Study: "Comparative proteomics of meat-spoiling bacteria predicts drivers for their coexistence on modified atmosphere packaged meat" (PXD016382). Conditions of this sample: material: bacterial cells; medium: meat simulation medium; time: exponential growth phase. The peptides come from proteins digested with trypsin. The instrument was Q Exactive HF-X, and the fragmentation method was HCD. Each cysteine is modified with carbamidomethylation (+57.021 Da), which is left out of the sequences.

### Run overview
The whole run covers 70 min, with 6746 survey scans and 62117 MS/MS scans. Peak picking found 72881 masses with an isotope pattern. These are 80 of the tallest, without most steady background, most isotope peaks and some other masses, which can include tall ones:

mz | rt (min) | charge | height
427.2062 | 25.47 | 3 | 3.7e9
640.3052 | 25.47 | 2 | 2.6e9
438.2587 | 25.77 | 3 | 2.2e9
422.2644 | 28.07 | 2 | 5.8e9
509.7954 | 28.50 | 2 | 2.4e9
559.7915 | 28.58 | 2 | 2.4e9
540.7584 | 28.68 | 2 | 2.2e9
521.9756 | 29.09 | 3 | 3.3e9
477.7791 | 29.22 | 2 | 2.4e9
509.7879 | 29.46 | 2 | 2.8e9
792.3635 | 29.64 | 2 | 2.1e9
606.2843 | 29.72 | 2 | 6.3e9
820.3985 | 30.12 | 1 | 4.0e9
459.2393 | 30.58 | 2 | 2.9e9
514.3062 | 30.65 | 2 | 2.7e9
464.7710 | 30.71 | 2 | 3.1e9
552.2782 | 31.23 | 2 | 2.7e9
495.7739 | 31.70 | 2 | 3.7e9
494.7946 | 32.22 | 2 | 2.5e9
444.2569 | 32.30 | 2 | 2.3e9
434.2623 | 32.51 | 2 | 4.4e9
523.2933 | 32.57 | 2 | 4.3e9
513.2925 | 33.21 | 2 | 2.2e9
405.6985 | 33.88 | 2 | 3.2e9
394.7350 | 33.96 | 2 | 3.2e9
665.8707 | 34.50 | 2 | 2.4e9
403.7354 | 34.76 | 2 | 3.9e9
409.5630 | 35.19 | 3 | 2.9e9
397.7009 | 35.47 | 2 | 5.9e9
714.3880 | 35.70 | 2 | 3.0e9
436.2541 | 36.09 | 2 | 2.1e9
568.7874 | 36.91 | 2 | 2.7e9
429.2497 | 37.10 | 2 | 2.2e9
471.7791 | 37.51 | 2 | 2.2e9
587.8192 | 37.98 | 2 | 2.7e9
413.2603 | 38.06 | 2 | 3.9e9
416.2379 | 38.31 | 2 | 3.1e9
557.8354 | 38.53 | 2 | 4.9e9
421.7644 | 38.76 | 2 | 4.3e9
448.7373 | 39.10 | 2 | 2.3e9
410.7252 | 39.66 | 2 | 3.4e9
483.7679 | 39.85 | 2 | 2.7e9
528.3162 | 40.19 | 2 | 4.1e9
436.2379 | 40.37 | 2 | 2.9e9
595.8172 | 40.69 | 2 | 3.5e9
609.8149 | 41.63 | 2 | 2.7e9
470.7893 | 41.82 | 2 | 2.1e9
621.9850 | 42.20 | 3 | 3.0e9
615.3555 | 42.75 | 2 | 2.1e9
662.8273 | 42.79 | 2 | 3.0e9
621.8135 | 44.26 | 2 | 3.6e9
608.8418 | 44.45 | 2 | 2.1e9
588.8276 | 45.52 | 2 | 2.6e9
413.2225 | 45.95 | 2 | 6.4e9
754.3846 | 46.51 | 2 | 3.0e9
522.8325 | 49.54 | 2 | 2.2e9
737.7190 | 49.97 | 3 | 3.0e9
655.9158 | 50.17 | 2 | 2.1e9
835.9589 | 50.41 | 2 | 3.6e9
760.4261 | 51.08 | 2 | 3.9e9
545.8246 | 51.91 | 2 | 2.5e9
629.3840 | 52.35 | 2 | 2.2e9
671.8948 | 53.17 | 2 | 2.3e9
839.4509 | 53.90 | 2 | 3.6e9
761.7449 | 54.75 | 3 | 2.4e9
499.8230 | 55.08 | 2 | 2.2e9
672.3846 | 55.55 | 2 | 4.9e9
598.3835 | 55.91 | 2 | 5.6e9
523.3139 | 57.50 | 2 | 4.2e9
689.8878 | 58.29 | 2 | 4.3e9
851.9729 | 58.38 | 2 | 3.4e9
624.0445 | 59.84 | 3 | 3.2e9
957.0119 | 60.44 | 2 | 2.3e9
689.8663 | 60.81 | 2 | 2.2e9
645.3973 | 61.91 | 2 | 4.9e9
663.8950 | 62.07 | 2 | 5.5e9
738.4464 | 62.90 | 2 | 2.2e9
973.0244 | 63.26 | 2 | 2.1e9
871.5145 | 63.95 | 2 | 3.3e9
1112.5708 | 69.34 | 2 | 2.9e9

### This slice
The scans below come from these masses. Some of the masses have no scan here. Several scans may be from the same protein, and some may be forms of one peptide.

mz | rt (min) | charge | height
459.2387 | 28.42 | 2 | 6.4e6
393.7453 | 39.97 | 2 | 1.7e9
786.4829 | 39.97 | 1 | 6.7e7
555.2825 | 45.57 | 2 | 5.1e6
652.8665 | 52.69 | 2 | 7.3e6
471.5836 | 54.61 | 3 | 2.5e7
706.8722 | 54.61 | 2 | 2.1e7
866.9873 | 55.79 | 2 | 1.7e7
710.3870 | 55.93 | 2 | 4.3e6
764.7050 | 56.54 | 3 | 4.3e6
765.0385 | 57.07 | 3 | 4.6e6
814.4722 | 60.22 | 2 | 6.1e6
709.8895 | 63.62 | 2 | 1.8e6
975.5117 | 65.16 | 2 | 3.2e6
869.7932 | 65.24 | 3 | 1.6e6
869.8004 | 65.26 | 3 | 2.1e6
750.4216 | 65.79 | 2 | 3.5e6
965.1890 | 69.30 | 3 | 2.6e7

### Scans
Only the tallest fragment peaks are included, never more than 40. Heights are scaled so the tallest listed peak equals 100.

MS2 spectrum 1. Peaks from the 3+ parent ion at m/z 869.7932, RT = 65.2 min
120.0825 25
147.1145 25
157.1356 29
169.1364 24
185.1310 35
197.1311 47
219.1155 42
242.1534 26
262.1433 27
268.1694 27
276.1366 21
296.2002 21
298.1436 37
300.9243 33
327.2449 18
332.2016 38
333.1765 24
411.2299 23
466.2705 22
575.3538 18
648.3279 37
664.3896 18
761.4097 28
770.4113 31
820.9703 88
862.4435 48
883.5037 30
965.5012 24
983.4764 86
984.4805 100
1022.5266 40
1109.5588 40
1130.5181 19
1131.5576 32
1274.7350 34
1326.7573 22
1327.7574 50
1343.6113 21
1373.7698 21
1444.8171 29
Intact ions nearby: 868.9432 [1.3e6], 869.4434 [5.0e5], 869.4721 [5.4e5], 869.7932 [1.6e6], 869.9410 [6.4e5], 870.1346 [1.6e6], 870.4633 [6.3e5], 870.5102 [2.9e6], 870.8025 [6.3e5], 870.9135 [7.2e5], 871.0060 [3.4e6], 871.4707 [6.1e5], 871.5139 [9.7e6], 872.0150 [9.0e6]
Marked peaks:
- 862.4435: y17^2+
- 1109.5588: y11
- 1022.5266: y10
- 648.3279: y6
- 185.1310: b2
- 770.4113: b8
- 883.5037: b9
- 157.1356: a2
- 761.4097: y7
- 268.1694: internal IPG
- 262.1433: y2
- 242.1534: b3
- 120.0825: F immonium
- 147.1145: y1
- 333.1765: y3
- 965.5012: y9
- 1343.6113: y13
Peptide: IAGIATNEIPGILSM(ox)SGGFISDIADK via the M+1 peak
Probability: 95%

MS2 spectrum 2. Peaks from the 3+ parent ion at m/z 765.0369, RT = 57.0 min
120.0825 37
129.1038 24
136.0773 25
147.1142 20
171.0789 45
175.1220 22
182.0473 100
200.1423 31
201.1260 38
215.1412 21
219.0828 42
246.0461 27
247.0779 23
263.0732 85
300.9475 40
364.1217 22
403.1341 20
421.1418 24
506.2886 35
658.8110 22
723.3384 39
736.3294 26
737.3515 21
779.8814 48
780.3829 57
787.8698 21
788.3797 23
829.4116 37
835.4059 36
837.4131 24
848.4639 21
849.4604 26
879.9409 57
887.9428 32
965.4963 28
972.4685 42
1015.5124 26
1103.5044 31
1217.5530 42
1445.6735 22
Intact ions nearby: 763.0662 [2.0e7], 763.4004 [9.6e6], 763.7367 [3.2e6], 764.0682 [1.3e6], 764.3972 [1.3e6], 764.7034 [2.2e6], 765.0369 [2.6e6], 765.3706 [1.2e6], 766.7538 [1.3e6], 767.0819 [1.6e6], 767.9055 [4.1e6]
Marked peaks:
- 263.0732: b2
- 780.3829: y13^2+ isotope
- 879.9409: y15^2+
- 779.8814: y13^2+
- 972.4685: y8
- 1217.5530: y10
- 723.3384: y12^2+
- 201.1260: internal TV
- 829.4116: y14^2+
- 835.4059: y7
- 506.2886: y4
- 1103.5044: y9
- 1015.5124: y18^2+
- 736.3294: y6
- 421.1418: b4
- 1445.6735: y12
- 658.8110: y11^2+
- 175.1220: y1
- 364.1217: b3
- 215.1412: internal LT
- 403.1341: b4-H2O
Peptide: DM(ox)TGLTVIEVNMHVDDVMTR via the M+1 peak
Probability: 99%

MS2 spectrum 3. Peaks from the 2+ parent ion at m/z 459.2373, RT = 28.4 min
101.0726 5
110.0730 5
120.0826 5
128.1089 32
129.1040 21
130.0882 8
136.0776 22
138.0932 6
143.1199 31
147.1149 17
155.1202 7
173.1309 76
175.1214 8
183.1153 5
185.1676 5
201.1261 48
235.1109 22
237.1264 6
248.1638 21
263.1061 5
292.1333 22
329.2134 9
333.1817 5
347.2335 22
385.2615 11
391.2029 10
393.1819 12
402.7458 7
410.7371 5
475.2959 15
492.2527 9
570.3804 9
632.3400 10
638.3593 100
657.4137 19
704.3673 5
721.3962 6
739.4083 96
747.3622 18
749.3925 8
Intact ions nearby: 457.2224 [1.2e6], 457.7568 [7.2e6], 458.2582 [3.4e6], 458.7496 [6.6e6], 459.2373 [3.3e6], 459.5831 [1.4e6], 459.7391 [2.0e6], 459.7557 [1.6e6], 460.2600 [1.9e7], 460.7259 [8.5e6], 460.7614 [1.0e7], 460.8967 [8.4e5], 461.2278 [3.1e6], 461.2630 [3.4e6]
Marked peaks:
- 143.1199: a2
- 129.1040: y1-H2O
- 747.3622: y7
- 147.1149: y1
- 130.0882: y1-NH3
- 333.1817: y3
Peptide: GIDAEVGEK
Probability: 90%

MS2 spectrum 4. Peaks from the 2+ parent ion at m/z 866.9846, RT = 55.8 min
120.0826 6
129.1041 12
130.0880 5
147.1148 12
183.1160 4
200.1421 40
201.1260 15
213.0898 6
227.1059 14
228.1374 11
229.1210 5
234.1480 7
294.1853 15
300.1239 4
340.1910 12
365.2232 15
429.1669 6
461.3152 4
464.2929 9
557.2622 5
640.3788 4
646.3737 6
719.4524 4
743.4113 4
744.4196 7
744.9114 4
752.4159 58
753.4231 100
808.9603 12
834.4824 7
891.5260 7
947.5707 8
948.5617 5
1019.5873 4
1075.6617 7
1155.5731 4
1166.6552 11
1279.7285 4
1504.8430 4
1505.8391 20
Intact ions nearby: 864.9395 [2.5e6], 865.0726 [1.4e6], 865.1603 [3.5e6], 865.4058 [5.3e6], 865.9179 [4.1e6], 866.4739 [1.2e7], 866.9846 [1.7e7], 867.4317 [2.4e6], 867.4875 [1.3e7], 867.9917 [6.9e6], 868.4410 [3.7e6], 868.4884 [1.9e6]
Marked peaks:
- 753.4231: y13^2+
- 200.1421: a2
- 1505.8391: y13
- 227.1059: internal PE
- 340.1910: internal IPE
- 147.1148: y1
- 129.1041: y1-H2O
- 1166.6552: y10
- 228.1374: b2
- 744.4196: y13-H2O^2+
- 891.5260: y8
- 234.1480: y2
- 120.0826: F immonium
- 130.0880: y1-NH3
- 1019.5873: y9
- 744.9114: y13-NH3^2+
- 461.3152: y4
- 640.3788: y11^2+
Peptide: NIPEIFQTTIDKVSK
Probability: 90%
Probably mixed in: DLPDSEKLDAAIVAFK (2+), giving b2 229.1210, y2 294.1853, y3 365.2232, y4 464.2929, y7 719.4524, y8 834.4824, y9 947.5707, y10 1075.6617, b11 1155.5731

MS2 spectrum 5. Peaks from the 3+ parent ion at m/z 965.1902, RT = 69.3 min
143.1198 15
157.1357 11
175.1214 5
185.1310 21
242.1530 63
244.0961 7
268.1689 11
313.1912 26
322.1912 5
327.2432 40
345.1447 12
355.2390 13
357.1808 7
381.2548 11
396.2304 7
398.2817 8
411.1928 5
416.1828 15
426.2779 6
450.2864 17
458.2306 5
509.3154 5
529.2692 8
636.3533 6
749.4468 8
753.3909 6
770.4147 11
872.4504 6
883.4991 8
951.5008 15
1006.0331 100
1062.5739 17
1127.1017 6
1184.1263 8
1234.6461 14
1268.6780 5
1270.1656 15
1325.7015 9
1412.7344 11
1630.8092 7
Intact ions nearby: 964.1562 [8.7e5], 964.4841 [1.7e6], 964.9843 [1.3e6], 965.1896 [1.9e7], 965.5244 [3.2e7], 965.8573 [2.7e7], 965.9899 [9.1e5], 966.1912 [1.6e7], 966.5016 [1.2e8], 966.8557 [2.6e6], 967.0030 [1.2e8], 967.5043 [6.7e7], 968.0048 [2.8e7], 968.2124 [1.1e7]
Marked peaks:
- 1006.0331: y19^2+
- 242.1530: b3
- 327.2432: a4
- 313.1912: internal AGIA
- 185.1310: b2
- 450.2864: y3
- 1062.5739: y20^2+
- 1270.1656: y24^2+
- 416.1828: internal ATNE
- 951.5008: y8
- 1234.6461: y23^2+
- 355.2390: b4
- 345.1447: internal TNE
- 1412.7344: y13
- 157.1357: a2
- 770.4147: b8
- 381.2548: internal IPGI
- 268.1689: internal IPG
- 1325.7015: y12
- 883.4991: b9
- 1184.1263: y22^2+
- 749.4468: y6
- 398.2817: a5
- 244.0961: internal NE
- 1630.8092: y15
- 357.1808: internal NEI
- 753.3909: b8-NH3
- 636.3533: y5
- 872.4504: y16^2+
- 1127.1017: y21^2+
- 426.2779: b5
- 458.2306: internal TNEI
- 1268.6780: y11
- 322.1912: y2
- 509.3154: b6-H2O
- 175.1214: y1
Peptide: IAGIATNEIPGILSMSGGFISDIADKFR
Probability: 99%

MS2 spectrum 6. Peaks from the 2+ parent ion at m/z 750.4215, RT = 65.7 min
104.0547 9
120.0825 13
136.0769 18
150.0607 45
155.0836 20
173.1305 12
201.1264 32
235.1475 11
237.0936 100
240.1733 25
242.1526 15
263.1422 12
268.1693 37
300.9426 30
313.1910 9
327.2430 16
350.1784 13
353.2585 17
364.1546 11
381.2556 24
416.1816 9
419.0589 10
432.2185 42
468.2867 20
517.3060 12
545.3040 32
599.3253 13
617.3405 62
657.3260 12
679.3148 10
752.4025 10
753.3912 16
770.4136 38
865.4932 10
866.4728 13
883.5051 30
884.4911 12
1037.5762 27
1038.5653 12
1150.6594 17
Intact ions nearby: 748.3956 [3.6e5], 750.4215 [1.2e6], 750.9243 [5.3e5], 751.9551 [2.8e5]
Compared with scan 5, the neutral mass is about 1393.72 Da lighter. Shared peaks include that scan's b3, b8 and b9. Moved by the same mass: that scan's y15 to 237.0936 (y2 here).
Marked peaks:
- 237.0936: y2
- 617.3405: y6
- 150.0607: y1
- 770.4136: b8
- 268.1693: internal IPG
- 201.1264: internal LS
- 883.5051: b9
- 1037.5762: b11
- 381.2556: internal IPGI
- 468.2867: internal PGILS
- 155.0836: internal PG
- 1150.6594: b12
- 753.3912: b8-NH3
- 242.1526: b3
- 866.4728: b9-NH3
- 599.3253: y6-H2O
- 350.1784: y3
- 173.1305: internal LS-CO
- 865.4932: b9-H2O
- 752.4025: b8-H2O
- 313.1910: internal AGIA
- 104.0547: M immonium
- 416.1816: internal ATNE
Peptide: IAGIATNEIPGILSM
Probability: 98%

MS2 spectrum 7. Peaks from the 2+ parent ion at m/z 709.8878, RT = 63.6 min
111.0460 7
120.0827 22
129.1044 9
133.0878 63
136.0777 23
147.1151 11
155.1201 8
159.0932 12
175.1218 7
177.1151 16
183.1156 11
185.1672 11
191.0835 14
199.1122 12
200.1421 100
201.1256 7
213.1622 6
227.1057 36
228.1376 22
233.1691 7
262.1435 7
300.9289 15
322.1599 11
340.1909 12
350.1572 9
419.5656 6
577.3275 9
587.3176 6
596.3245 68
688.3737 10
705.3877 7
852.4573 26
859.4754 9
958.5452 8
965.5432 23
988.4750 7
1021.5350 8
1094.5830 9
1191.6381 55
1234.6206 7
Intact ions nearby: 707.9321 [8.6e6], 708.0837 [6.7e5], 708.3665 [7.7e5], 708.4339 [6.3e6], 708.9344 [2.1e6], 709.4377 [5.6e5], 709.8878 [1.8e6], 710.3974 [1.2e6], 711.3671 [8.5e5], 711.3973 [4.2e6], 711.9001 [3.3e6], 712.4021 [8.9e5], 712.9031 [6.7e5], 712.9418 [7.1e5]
Against scan 4, this peptide measures about 314.19 Da lighter. Shared peaks include that scan's b2 and y1. Moved by the same mass, divided by the ion's charge: scan 4's y8 to 577.3275 (y5 here), y9 to 705.3877 (y6 here), y10 to 852.4573 (y7 here), y13 to 1191.6381 (y10 here), y13^2+ to 596.3245 (y10^2+ here).
Marked peaks:
- 200.1421: a2
- 596.3245: y10^2+
- 1191.6381: y10
- 227.1057: internal PE
- 852.4573: y7
- 965.5432: y8
- 228.1376: b2
- 120.0827: F immonium
- 199.1122: internal PE-CO
- 340.1909: internal IPE
- 147.1151: y1
- 1094.5830: y9
- 129.1044: y1-H2O
- 577.3275: y5
- 262.1435: y2
- 705.3877: y6
- 587.3176: y10-H2O^2+
Peptide: NIPEIFQTTIDK
Probability: 99%

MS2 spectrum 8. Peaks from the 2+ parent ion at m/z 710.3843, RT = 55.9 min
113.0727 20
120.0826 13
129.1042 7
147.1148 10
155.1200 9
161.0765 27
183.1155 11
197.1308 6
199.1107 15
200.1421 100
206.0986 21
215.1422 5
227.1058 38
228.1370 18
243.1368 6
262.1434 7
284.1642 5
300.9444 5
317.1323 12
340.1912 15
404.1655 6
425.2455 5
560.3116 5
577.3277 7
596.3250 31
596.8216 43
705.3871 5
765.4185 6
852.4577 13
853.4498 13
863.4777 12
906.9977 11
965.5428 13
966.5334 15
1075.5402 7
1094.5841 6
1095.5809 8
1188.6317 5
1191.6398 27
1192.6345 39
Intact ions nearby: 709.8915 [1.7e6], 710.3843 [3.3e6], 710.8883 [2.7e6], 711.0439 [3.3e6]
Marked peaks:
- 200.1421: a2
- 596.8216: y10^2+ isotope
- 1192.6345: y10 isotope
- 227.1058: internal PE
- 596.3250: y10^2+
- 1191.6398: y10
- 228.1370: b2
- 340.1912: internal IPE
- 199.1107: internal PE-CO
- 852.4577: y7
- 120.0826: F immonium
- 965.5428: y8
- 147.1148: y1
- 1095.5809: y9 isotope
- 577.3277: y5
- 262.1434: y2
- 129.1042: y1-H2O
- 1094.5841: y9
- 197.1308: internal TI-H2O
- 243.1368: internal EI
- 705.3871: y6
- 215.1422: internal TI
Peptide: NIPEIFQTTIDK via the M+1 peak
Probability: 70%
Alternatives: N(deam)IPEIFQTTIDK 5%

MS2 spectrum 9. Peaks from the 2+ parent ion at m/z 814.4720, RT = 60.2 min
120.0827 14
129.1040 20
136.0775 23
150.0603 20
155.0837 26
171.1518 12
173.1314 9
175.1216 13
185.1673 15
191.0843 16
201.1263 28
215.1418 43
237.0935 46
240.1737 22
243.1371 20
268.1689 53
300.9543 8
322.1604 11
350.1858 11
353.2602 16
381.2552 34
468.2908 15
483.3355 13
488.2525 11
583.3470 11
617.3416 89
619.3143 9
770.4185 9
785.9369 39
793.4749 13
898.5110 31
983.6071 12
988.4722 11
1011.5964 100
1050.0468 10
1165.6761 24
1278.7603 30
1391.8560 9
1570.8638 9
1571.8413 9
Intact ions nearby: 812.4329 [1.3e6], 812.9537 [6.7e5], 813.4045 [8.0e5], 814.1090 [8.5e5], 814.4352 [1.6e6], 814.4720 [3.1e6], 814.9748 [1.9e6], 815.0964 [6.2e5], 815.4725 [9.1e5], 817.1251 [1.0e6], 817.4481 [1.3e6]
Relative to scan 6, this peptide measures about 128.10 Da heavier. The peaks in common include scan 6's y1, y2 and y6. Moved by the same mass: that scan's b8 to 898.5110 (b9 here), b9 to 1011.5964 (b10 here), b11 to 1165.6761 (b12 here), b12 to 1278.7603 (b13 here).
Marked peaks:
- 1011.5964: b10
- 617.3416: y6
- 268.1689: internal IPG
- 237.0935: y2
- 381.2552: internal IPGI
- 898.5110: b9
- 1278.7603: b13
- 1165.6761: b12
- 150.0603: y1
- 468.2908: internal PGILS
- 483.3355: b5
- 983.6071: a10
- 1391.8560: b14
Peptide: KIAGIATNEIPGILSM
Probability: 90%

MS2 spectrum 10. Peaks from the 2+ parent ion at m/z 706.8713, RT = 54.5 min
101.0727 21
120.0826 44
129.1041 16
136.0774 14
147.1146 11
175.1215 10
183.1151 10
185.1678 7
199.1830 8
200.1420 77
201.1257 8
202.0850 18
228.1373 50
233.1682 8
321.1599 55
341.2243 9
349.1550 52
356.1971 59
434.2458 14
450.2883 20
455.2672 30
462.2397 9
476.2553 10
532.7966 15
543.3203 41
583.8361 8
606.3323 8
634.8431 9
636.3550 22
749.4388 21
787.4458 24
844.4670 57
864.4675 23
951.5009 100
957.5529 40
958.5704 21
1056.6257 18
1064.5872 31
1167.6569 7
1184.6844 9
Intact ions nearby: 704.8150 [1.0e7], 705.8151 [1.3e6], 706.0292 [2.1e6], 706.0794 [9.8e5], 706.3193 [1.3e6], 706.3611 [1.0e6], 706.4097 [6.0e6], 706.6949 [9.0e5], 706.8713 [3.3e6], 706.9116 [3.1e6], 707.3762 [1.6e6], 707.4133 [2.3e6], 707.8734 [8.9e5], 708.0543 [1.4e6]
Compared with scan 5, this peptide measures about 1480.82 Da lighter. Shared peaks include scan 5's y1, y3, y5, y6 and y8.
Marked peaks:
- 951.5009: y8
- 321.1599: a4
- 349.1550: b4
- 120.0826: F immonium
- 1064.5872: y9
- 864.4675: y7
- 636.3550: y5
- 749.4388: y6
- 450.2883: y3
- 202.0850: b3
- 532.7966: y9^2+
- 434.2458: a5
- 476.2553: y8^2+
- 175.1215: y1
- 634.8431: y11^2+
- 462.2397: b5
- 606.3323: y10^2+
Peptide: SGGFISDIADKFR
Probability: 99%

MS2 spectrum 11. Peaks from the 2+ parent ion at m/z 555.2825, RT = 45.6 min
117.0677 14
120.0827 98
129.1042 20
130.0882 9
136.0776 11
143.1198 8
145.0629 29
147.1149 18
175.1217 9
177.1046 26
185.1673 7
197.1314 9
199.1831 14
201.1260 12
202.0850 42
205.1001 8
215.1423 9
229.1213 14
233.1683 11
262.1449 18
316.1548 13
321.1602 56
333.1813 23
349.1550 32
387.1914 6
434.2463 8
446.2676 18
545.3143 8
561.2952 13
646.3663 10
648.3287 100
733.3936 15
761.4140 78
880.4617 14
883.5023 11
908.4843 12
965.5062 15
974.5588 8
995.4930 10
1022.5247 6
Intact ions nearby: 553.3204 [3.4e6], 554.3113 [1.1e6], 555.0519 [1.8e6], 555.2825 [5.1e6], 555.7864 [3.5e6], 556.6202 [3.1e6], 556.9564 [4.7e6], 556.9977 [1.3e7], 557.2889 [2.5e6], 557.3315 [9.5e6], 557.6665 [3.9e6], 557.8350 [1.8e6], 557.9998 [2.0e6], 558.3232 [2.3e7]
Against scan 10, the neutral mass is about 303.18 Da lighter. Recurring here: that scan's b3 and b4. Shifted by that mass: scan 10's y3 to 147.1149 (y1 here), y5 to 333.1813 (y3 here), y6 to 446.2676 (y4 here), y7 to 561.2952 (y5 here), y8 to 648.3287 (y6 here).
Marked peaks:
- 648.3287: y6
- 120.0827: F immonium
- 761.4140: y7
- 321.1602: a4
- 202.0850: b3
- 349.1550: b4
- 145.0629: b2
- 177.1046: internal GF-CO
- 333.1813: y3
- 129.1042: y1-H2O
- 446.2676: y4
- 262.1449: y2
- 147.1149: y1
- 965.5062: y9
- 229.1213: internal DI
- 117.0677: a2
- 316.1548: y3-NH3
- 561.2952: y5
- 201.1260: internal IS
- 908.4843: y8
- 130.0882: y1-NH3
- 205.1001: internal GF
- 387.1914: internal SDIA
- 1022.5247: y10
Peptide: SGGFISDIADK
Probability: 99%

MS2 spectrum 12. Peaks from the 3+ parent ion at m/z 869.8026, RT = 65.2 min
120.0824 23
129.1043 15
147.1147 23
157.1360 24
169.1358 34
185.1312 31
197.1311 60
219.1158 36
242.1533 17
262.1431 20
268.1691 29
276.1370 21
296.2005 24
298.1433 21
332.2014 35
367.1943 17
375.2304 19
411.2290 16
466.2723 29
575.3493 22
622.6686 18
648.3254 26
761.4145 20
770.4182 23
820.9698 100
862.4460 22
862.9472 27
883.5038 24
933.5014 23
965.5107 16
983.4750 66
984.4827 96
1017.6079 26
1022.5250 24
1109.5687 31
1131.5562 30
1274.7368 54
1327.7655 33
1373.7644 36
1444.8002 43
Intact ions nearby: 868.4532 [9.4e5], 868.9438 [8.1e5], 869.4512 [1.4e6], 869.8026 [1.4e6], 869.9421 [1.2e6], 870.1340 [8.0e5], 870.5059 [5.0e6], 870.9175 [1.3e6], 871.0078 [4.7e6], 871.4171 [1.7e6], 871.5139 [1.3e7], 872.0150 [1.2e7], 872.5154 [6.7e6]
Marked peaks:
- 1109.5687: y11
- 185.1312: b2
- 268.1691: internal IPG
- 862.9472: y17^2+ isotope
- 648.3254: y6
- 883.5038: b9
- 1022.5250: y10
- 157.1360: a2
- 770.4182: b8
- 120.0824: F immonium
- 147.1147: y1
- 862.4460: y17^2+
- 262.1431: y2
- 761.4145: y7
- 242.1533: b3
- 965.5107: y9
- 129.1043: y1-H2O
Peptide: IAGIATNEIPGILSM(ox)SGGFISDIADK via the M+1 peak
Probability: 80%
Alternatives: IAGIATNEIP(ox)GILSMSGGFISDIADK via the M+1 peak 10%

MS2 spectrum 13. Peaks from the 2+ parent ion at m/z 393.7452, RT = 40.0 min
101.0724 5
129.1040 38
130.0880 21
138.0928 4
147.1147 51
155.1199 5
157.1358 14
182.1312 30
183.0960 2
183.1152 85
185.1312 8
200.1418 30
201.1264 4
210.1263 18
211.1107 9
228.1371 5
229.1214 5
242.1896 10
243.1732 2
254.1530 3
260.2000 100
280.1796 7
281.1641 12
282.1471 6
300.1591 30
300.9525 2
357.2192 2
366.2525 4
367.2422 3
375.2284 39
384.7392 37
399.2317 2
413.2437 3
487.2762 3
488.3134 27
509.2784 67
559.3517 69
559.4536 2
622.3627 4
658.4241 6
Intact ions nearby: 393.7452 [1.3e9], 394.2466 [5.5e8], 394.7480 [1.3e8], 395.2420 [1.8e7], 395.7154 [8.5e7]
Marked peaks:
- 260.2000: y2
- 559.3517: y5
- 509.2784: b5-H2O
- 147.1147: y1
- 375.2284: y3
- 129.1040: y1-H2O
- 384.7392: p-H2O^2+
- 300.1591: internal ALD
- 200.1418: a2
- 488.3134: y4
- 130.0880: y1-NH3
- 210.1263: b2-H2O
- 157.1358: internal AL-CO
- 281.1641: b3-H2O
- 242.1896: y2-H2O
- 211.1107: b2-NH3
- 185.1312: internal AL
- 280.1796: y5^2+
- 658.4241: y6
- 282.1471: b3-NH3
- 228.1371: b2
- 229.1214: internal LD
- 101.0724: a1
- 201.1264: internal LD-CO
- 622.3627: b6-H2O
- 413.2437: internal ALDL
- 243.1732: y2-NH3
- 399.2317: internal VALD
- 357.2192: y3-H2O
Peptide: QVALDLK
Probability: 95%

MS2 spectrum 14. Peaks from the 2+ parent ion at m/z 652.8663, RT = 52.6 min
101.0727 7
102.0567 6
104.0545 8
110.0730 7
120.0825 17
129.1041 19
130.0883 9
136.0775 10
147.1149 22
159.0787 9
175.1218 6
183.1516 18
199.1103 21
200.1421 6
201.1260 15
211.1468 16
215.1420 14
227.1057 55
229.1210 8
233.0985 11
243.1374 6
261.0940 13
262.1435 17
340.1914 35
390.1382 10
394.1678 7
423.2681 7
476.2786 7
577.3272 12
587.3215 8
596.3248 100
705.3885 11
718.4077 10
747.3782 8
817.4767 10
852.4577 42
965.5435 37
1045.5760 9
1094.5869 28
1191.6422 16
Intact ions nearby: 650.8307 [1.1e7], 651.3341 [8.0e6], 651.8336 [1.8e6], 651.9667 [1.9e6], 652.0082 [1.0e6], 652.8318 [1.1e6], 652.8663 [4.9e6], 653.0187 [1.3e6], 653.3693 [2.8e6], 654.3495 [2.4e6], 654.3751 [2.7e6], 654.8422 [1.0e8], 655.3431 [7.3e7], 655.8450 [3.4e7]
Against scan 7, this peptide measures about 114.04 Da lighter. Recurring here: scan 7's y2, y5, y6, y7, y8, y9, y10 and y10^2+.
Marked peaks:
- 596.3248: y10^2+
- 227.1057: internal PE
- 852.4577: y7
- 965.5435: y8
- 340.1914: b3
- 1094.5869: y9
- 147.1149: y1
- 199.1103: internal PE-CO
- 129.1041: y1-H2O
- 183.1516: a2
- 120.0825: F immonium
- 262.1435: y2
- 1191.6422: y10
- 211.1468: b2
- 201.1260: internal ID-CO
- 215.1420: internal TI
- 577.3272: y5
- 705.3885: y6
- 130.0883: y1-NH3
- 587.3215: y10-H2O^2+
- 229.1210: internal ID
- 101.0727: Q immonium
- 476.2786: y4
- 102.0567: E immonium
- 243.1374: internal EI
Peptide: IPEIFQTTIDK
Probability: 99%

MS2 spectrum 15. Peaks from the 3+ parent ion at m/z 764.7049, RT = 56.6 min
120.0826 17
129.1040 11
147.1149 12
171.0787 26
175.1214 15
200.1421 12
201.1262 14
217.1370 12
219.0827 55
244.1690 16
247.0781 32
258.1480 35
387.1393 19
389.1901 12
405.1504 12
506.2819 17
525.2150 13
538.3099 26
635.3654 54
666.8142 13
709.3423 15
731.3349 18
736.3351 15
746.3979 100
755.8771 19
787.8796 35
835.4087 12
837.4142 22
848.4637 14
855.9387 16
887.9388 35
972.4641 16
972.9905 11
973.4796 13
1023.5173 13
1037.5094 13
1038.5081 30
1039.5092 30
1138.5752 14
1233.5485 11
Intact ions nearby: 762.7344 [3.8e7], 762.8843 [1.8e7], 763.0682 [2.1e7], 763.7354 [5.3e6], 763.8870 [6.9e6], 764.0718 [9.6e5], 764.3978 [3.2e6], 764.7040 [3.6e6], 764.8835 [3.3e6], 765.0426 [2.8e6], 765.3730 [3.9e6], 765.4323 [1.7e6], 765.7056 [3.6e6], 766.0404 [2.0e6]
Marked peaks:
- 219.0827: a2
- 787.8796: y13^2+
- 887.9388: y15^2+
- 247.0781: b2
- 837.4142: y14^2+
- 755.8771: y13-CH4SO^2+
- 387.1393: b4-H2O
- 731.3349: y12^2+
- 506.2819: y4
- 972.4641: y8
- 855.9387: y15-CH4SO^2+
- 175.1214: y1
- 736.3351: y6
- 201.1262: internal TV
- 666.8142: y11^2+
- 1023.5173: y18^2+
- 405.1504: b4
- 835.4087: y7
- 972.9905: y17^2+
- 1233.5485: y10
Peptide: DMTGLTVIEVNM(ox)HVDDVMTR
Probability: 99%

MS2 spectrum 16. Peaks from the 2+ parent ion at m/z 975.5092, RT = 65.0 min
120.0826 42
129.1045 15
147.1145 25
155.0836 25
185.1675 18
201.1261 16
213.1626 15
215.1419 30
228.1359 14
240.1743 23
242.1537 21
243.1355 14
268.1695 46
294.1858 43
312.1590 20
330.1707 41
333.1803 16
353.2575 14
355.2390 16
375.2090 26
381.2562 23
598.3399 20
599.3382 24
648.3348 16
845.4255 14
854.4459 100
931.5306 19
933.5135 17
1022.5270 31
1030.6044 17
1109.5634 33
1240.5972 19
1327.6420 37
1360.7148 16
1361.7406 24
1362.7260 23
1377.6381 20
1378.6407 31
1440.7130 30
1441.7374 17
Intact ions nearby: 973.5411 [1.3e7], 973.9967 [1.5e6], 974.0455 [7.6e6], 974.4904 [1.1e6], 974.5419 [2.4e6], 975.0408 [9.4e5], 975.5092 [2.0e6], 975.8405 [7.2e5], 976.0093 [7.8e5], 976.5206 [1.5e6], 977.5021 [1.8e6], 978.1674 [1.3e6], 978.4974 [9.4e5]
Compared with scan 11, this peptide measures about 840.45 Da heavier. Shared peaks include scan 11's y1, y3, y6 and y10.
Marked peaks:
- 854.4459: y17^2+
- 268.1695: internal IPG
- 120.0826: F immonium
- 1327.6420: y13
- 1109.5634: y11
- 1022.5270: y10
- 215.1419: a2
- 1440.7130: y14
- 375.2090: internal GGFI
- 147.1145: y1
- 381.2562: internal IPGI
- 1240.5972: y12
- 648.3348: y6
- 333.1803: y3
- 129.1045: y1-H2O
- 845.4255: y17-H2O^2+
- 243.1355: b2
Peptide: EIPGILSMSGGFISDIADK
Probability: 90%

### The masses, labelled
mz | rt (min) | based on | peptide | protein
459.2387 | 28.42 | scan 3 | GIDAEVGEK | Stress response regulator gls24 homolog (A0A7Z8G6Y4)
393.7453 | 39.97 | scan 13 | QVALDLK | Stress response regulator gls24 homolog (A0A7Z8G6Y4)
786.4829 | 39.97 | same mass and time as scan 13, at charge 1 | QVALDLK | Stress response regulator gls24 homolog (A0A7Z8G6Y4)
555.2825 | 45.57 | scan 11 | SGGFISDIADK | Stress response regulator gls24 homolog (A0A7Z8G6Y4)
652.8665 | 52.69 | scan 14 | IPEIFQTTIDK | Stress response regulator gls24 homolog (A0A7Z8G6Y4)
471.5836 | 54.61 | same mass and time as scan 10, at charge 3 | SGGFISDIADKFR | Stress response regulator gls24 homolog (A0A7Z8G6Y4)
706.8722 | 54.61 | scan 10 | SGGFISDIADKFR | Stress response regulator gls24 homolog (A0A7Z8G6Y4)
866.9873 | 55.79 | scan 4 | NIPEIFQTTIDKVSK | Stress response regulator gls24 homolog (A0A7Z8G6Y4)
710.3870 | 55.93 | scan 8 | NIPEIFQTTIDK via the M+1 peak (uncertain) | Stress response regulator gls24 homolog (A0A7Z8G6Y4), if the peptide is right
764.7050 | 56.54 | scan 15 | DMTGLTVIEVNM(ox)HVDDVMTR | Stress response regulator gls24 homolog (A0A7Z8G6Y4)
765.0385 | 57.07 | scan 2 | DM(ox)TGLTVIEVNMHVDDVMTR via the M+1 peak | Stress response regulator gls24 homolog (A0A7Z8G6Y4)
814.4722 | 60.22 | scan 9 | KIAGIATNEIPGILSM | Stress response regulator gls24 homolog (A0A7Z8G6Y4)
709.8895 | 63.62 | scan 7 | NIPEIFQTTIDK | Stress response regulator gls24 homolog (A0A7Z8G6Y4)
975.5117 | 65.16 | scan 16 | EIPGILSMSGGFISDIADK | Stress response regulator gls24 homolog (A0A7Z8G6Y4)
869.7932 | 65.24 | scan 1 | IAGIATNEIPGILSM(ox)SGGFISDIADK via the M+1 peak | Stress response regulator gls24 homolog (A0A7Z8G6Y4)
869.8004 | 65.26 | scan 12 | IAGIATNEIPGILSM(ox)SGGFISDIADK via the M+1 peak (site uncertain) | Stress response regulator gls24 homolog (A0A7Z8G6Y4)
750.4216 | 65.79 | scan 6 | IAGIATNEIPGILSM | Stress response regulator gls24 homolog (A0A7Z8G6Y4)
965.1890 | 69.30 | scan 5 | IAGIATNEIPGILSMSGGFISDIADKFR | Stress response regulator gls24 homolog (A0A7Z8G6Y4)

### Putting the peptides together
- Scans 1, 2, 3, 4, 5, 6, 7, 9, 10, 11, 12, 13, 14, 15 and 16: 13 peptides of Stress response regulator gls24 homolog (CKN69_00100, A0A7Z8G6Y4). These scans cover residues 36-64, 72-87, 95-109 and 113-132 of its 165 residues. Scan 8 may belong here too.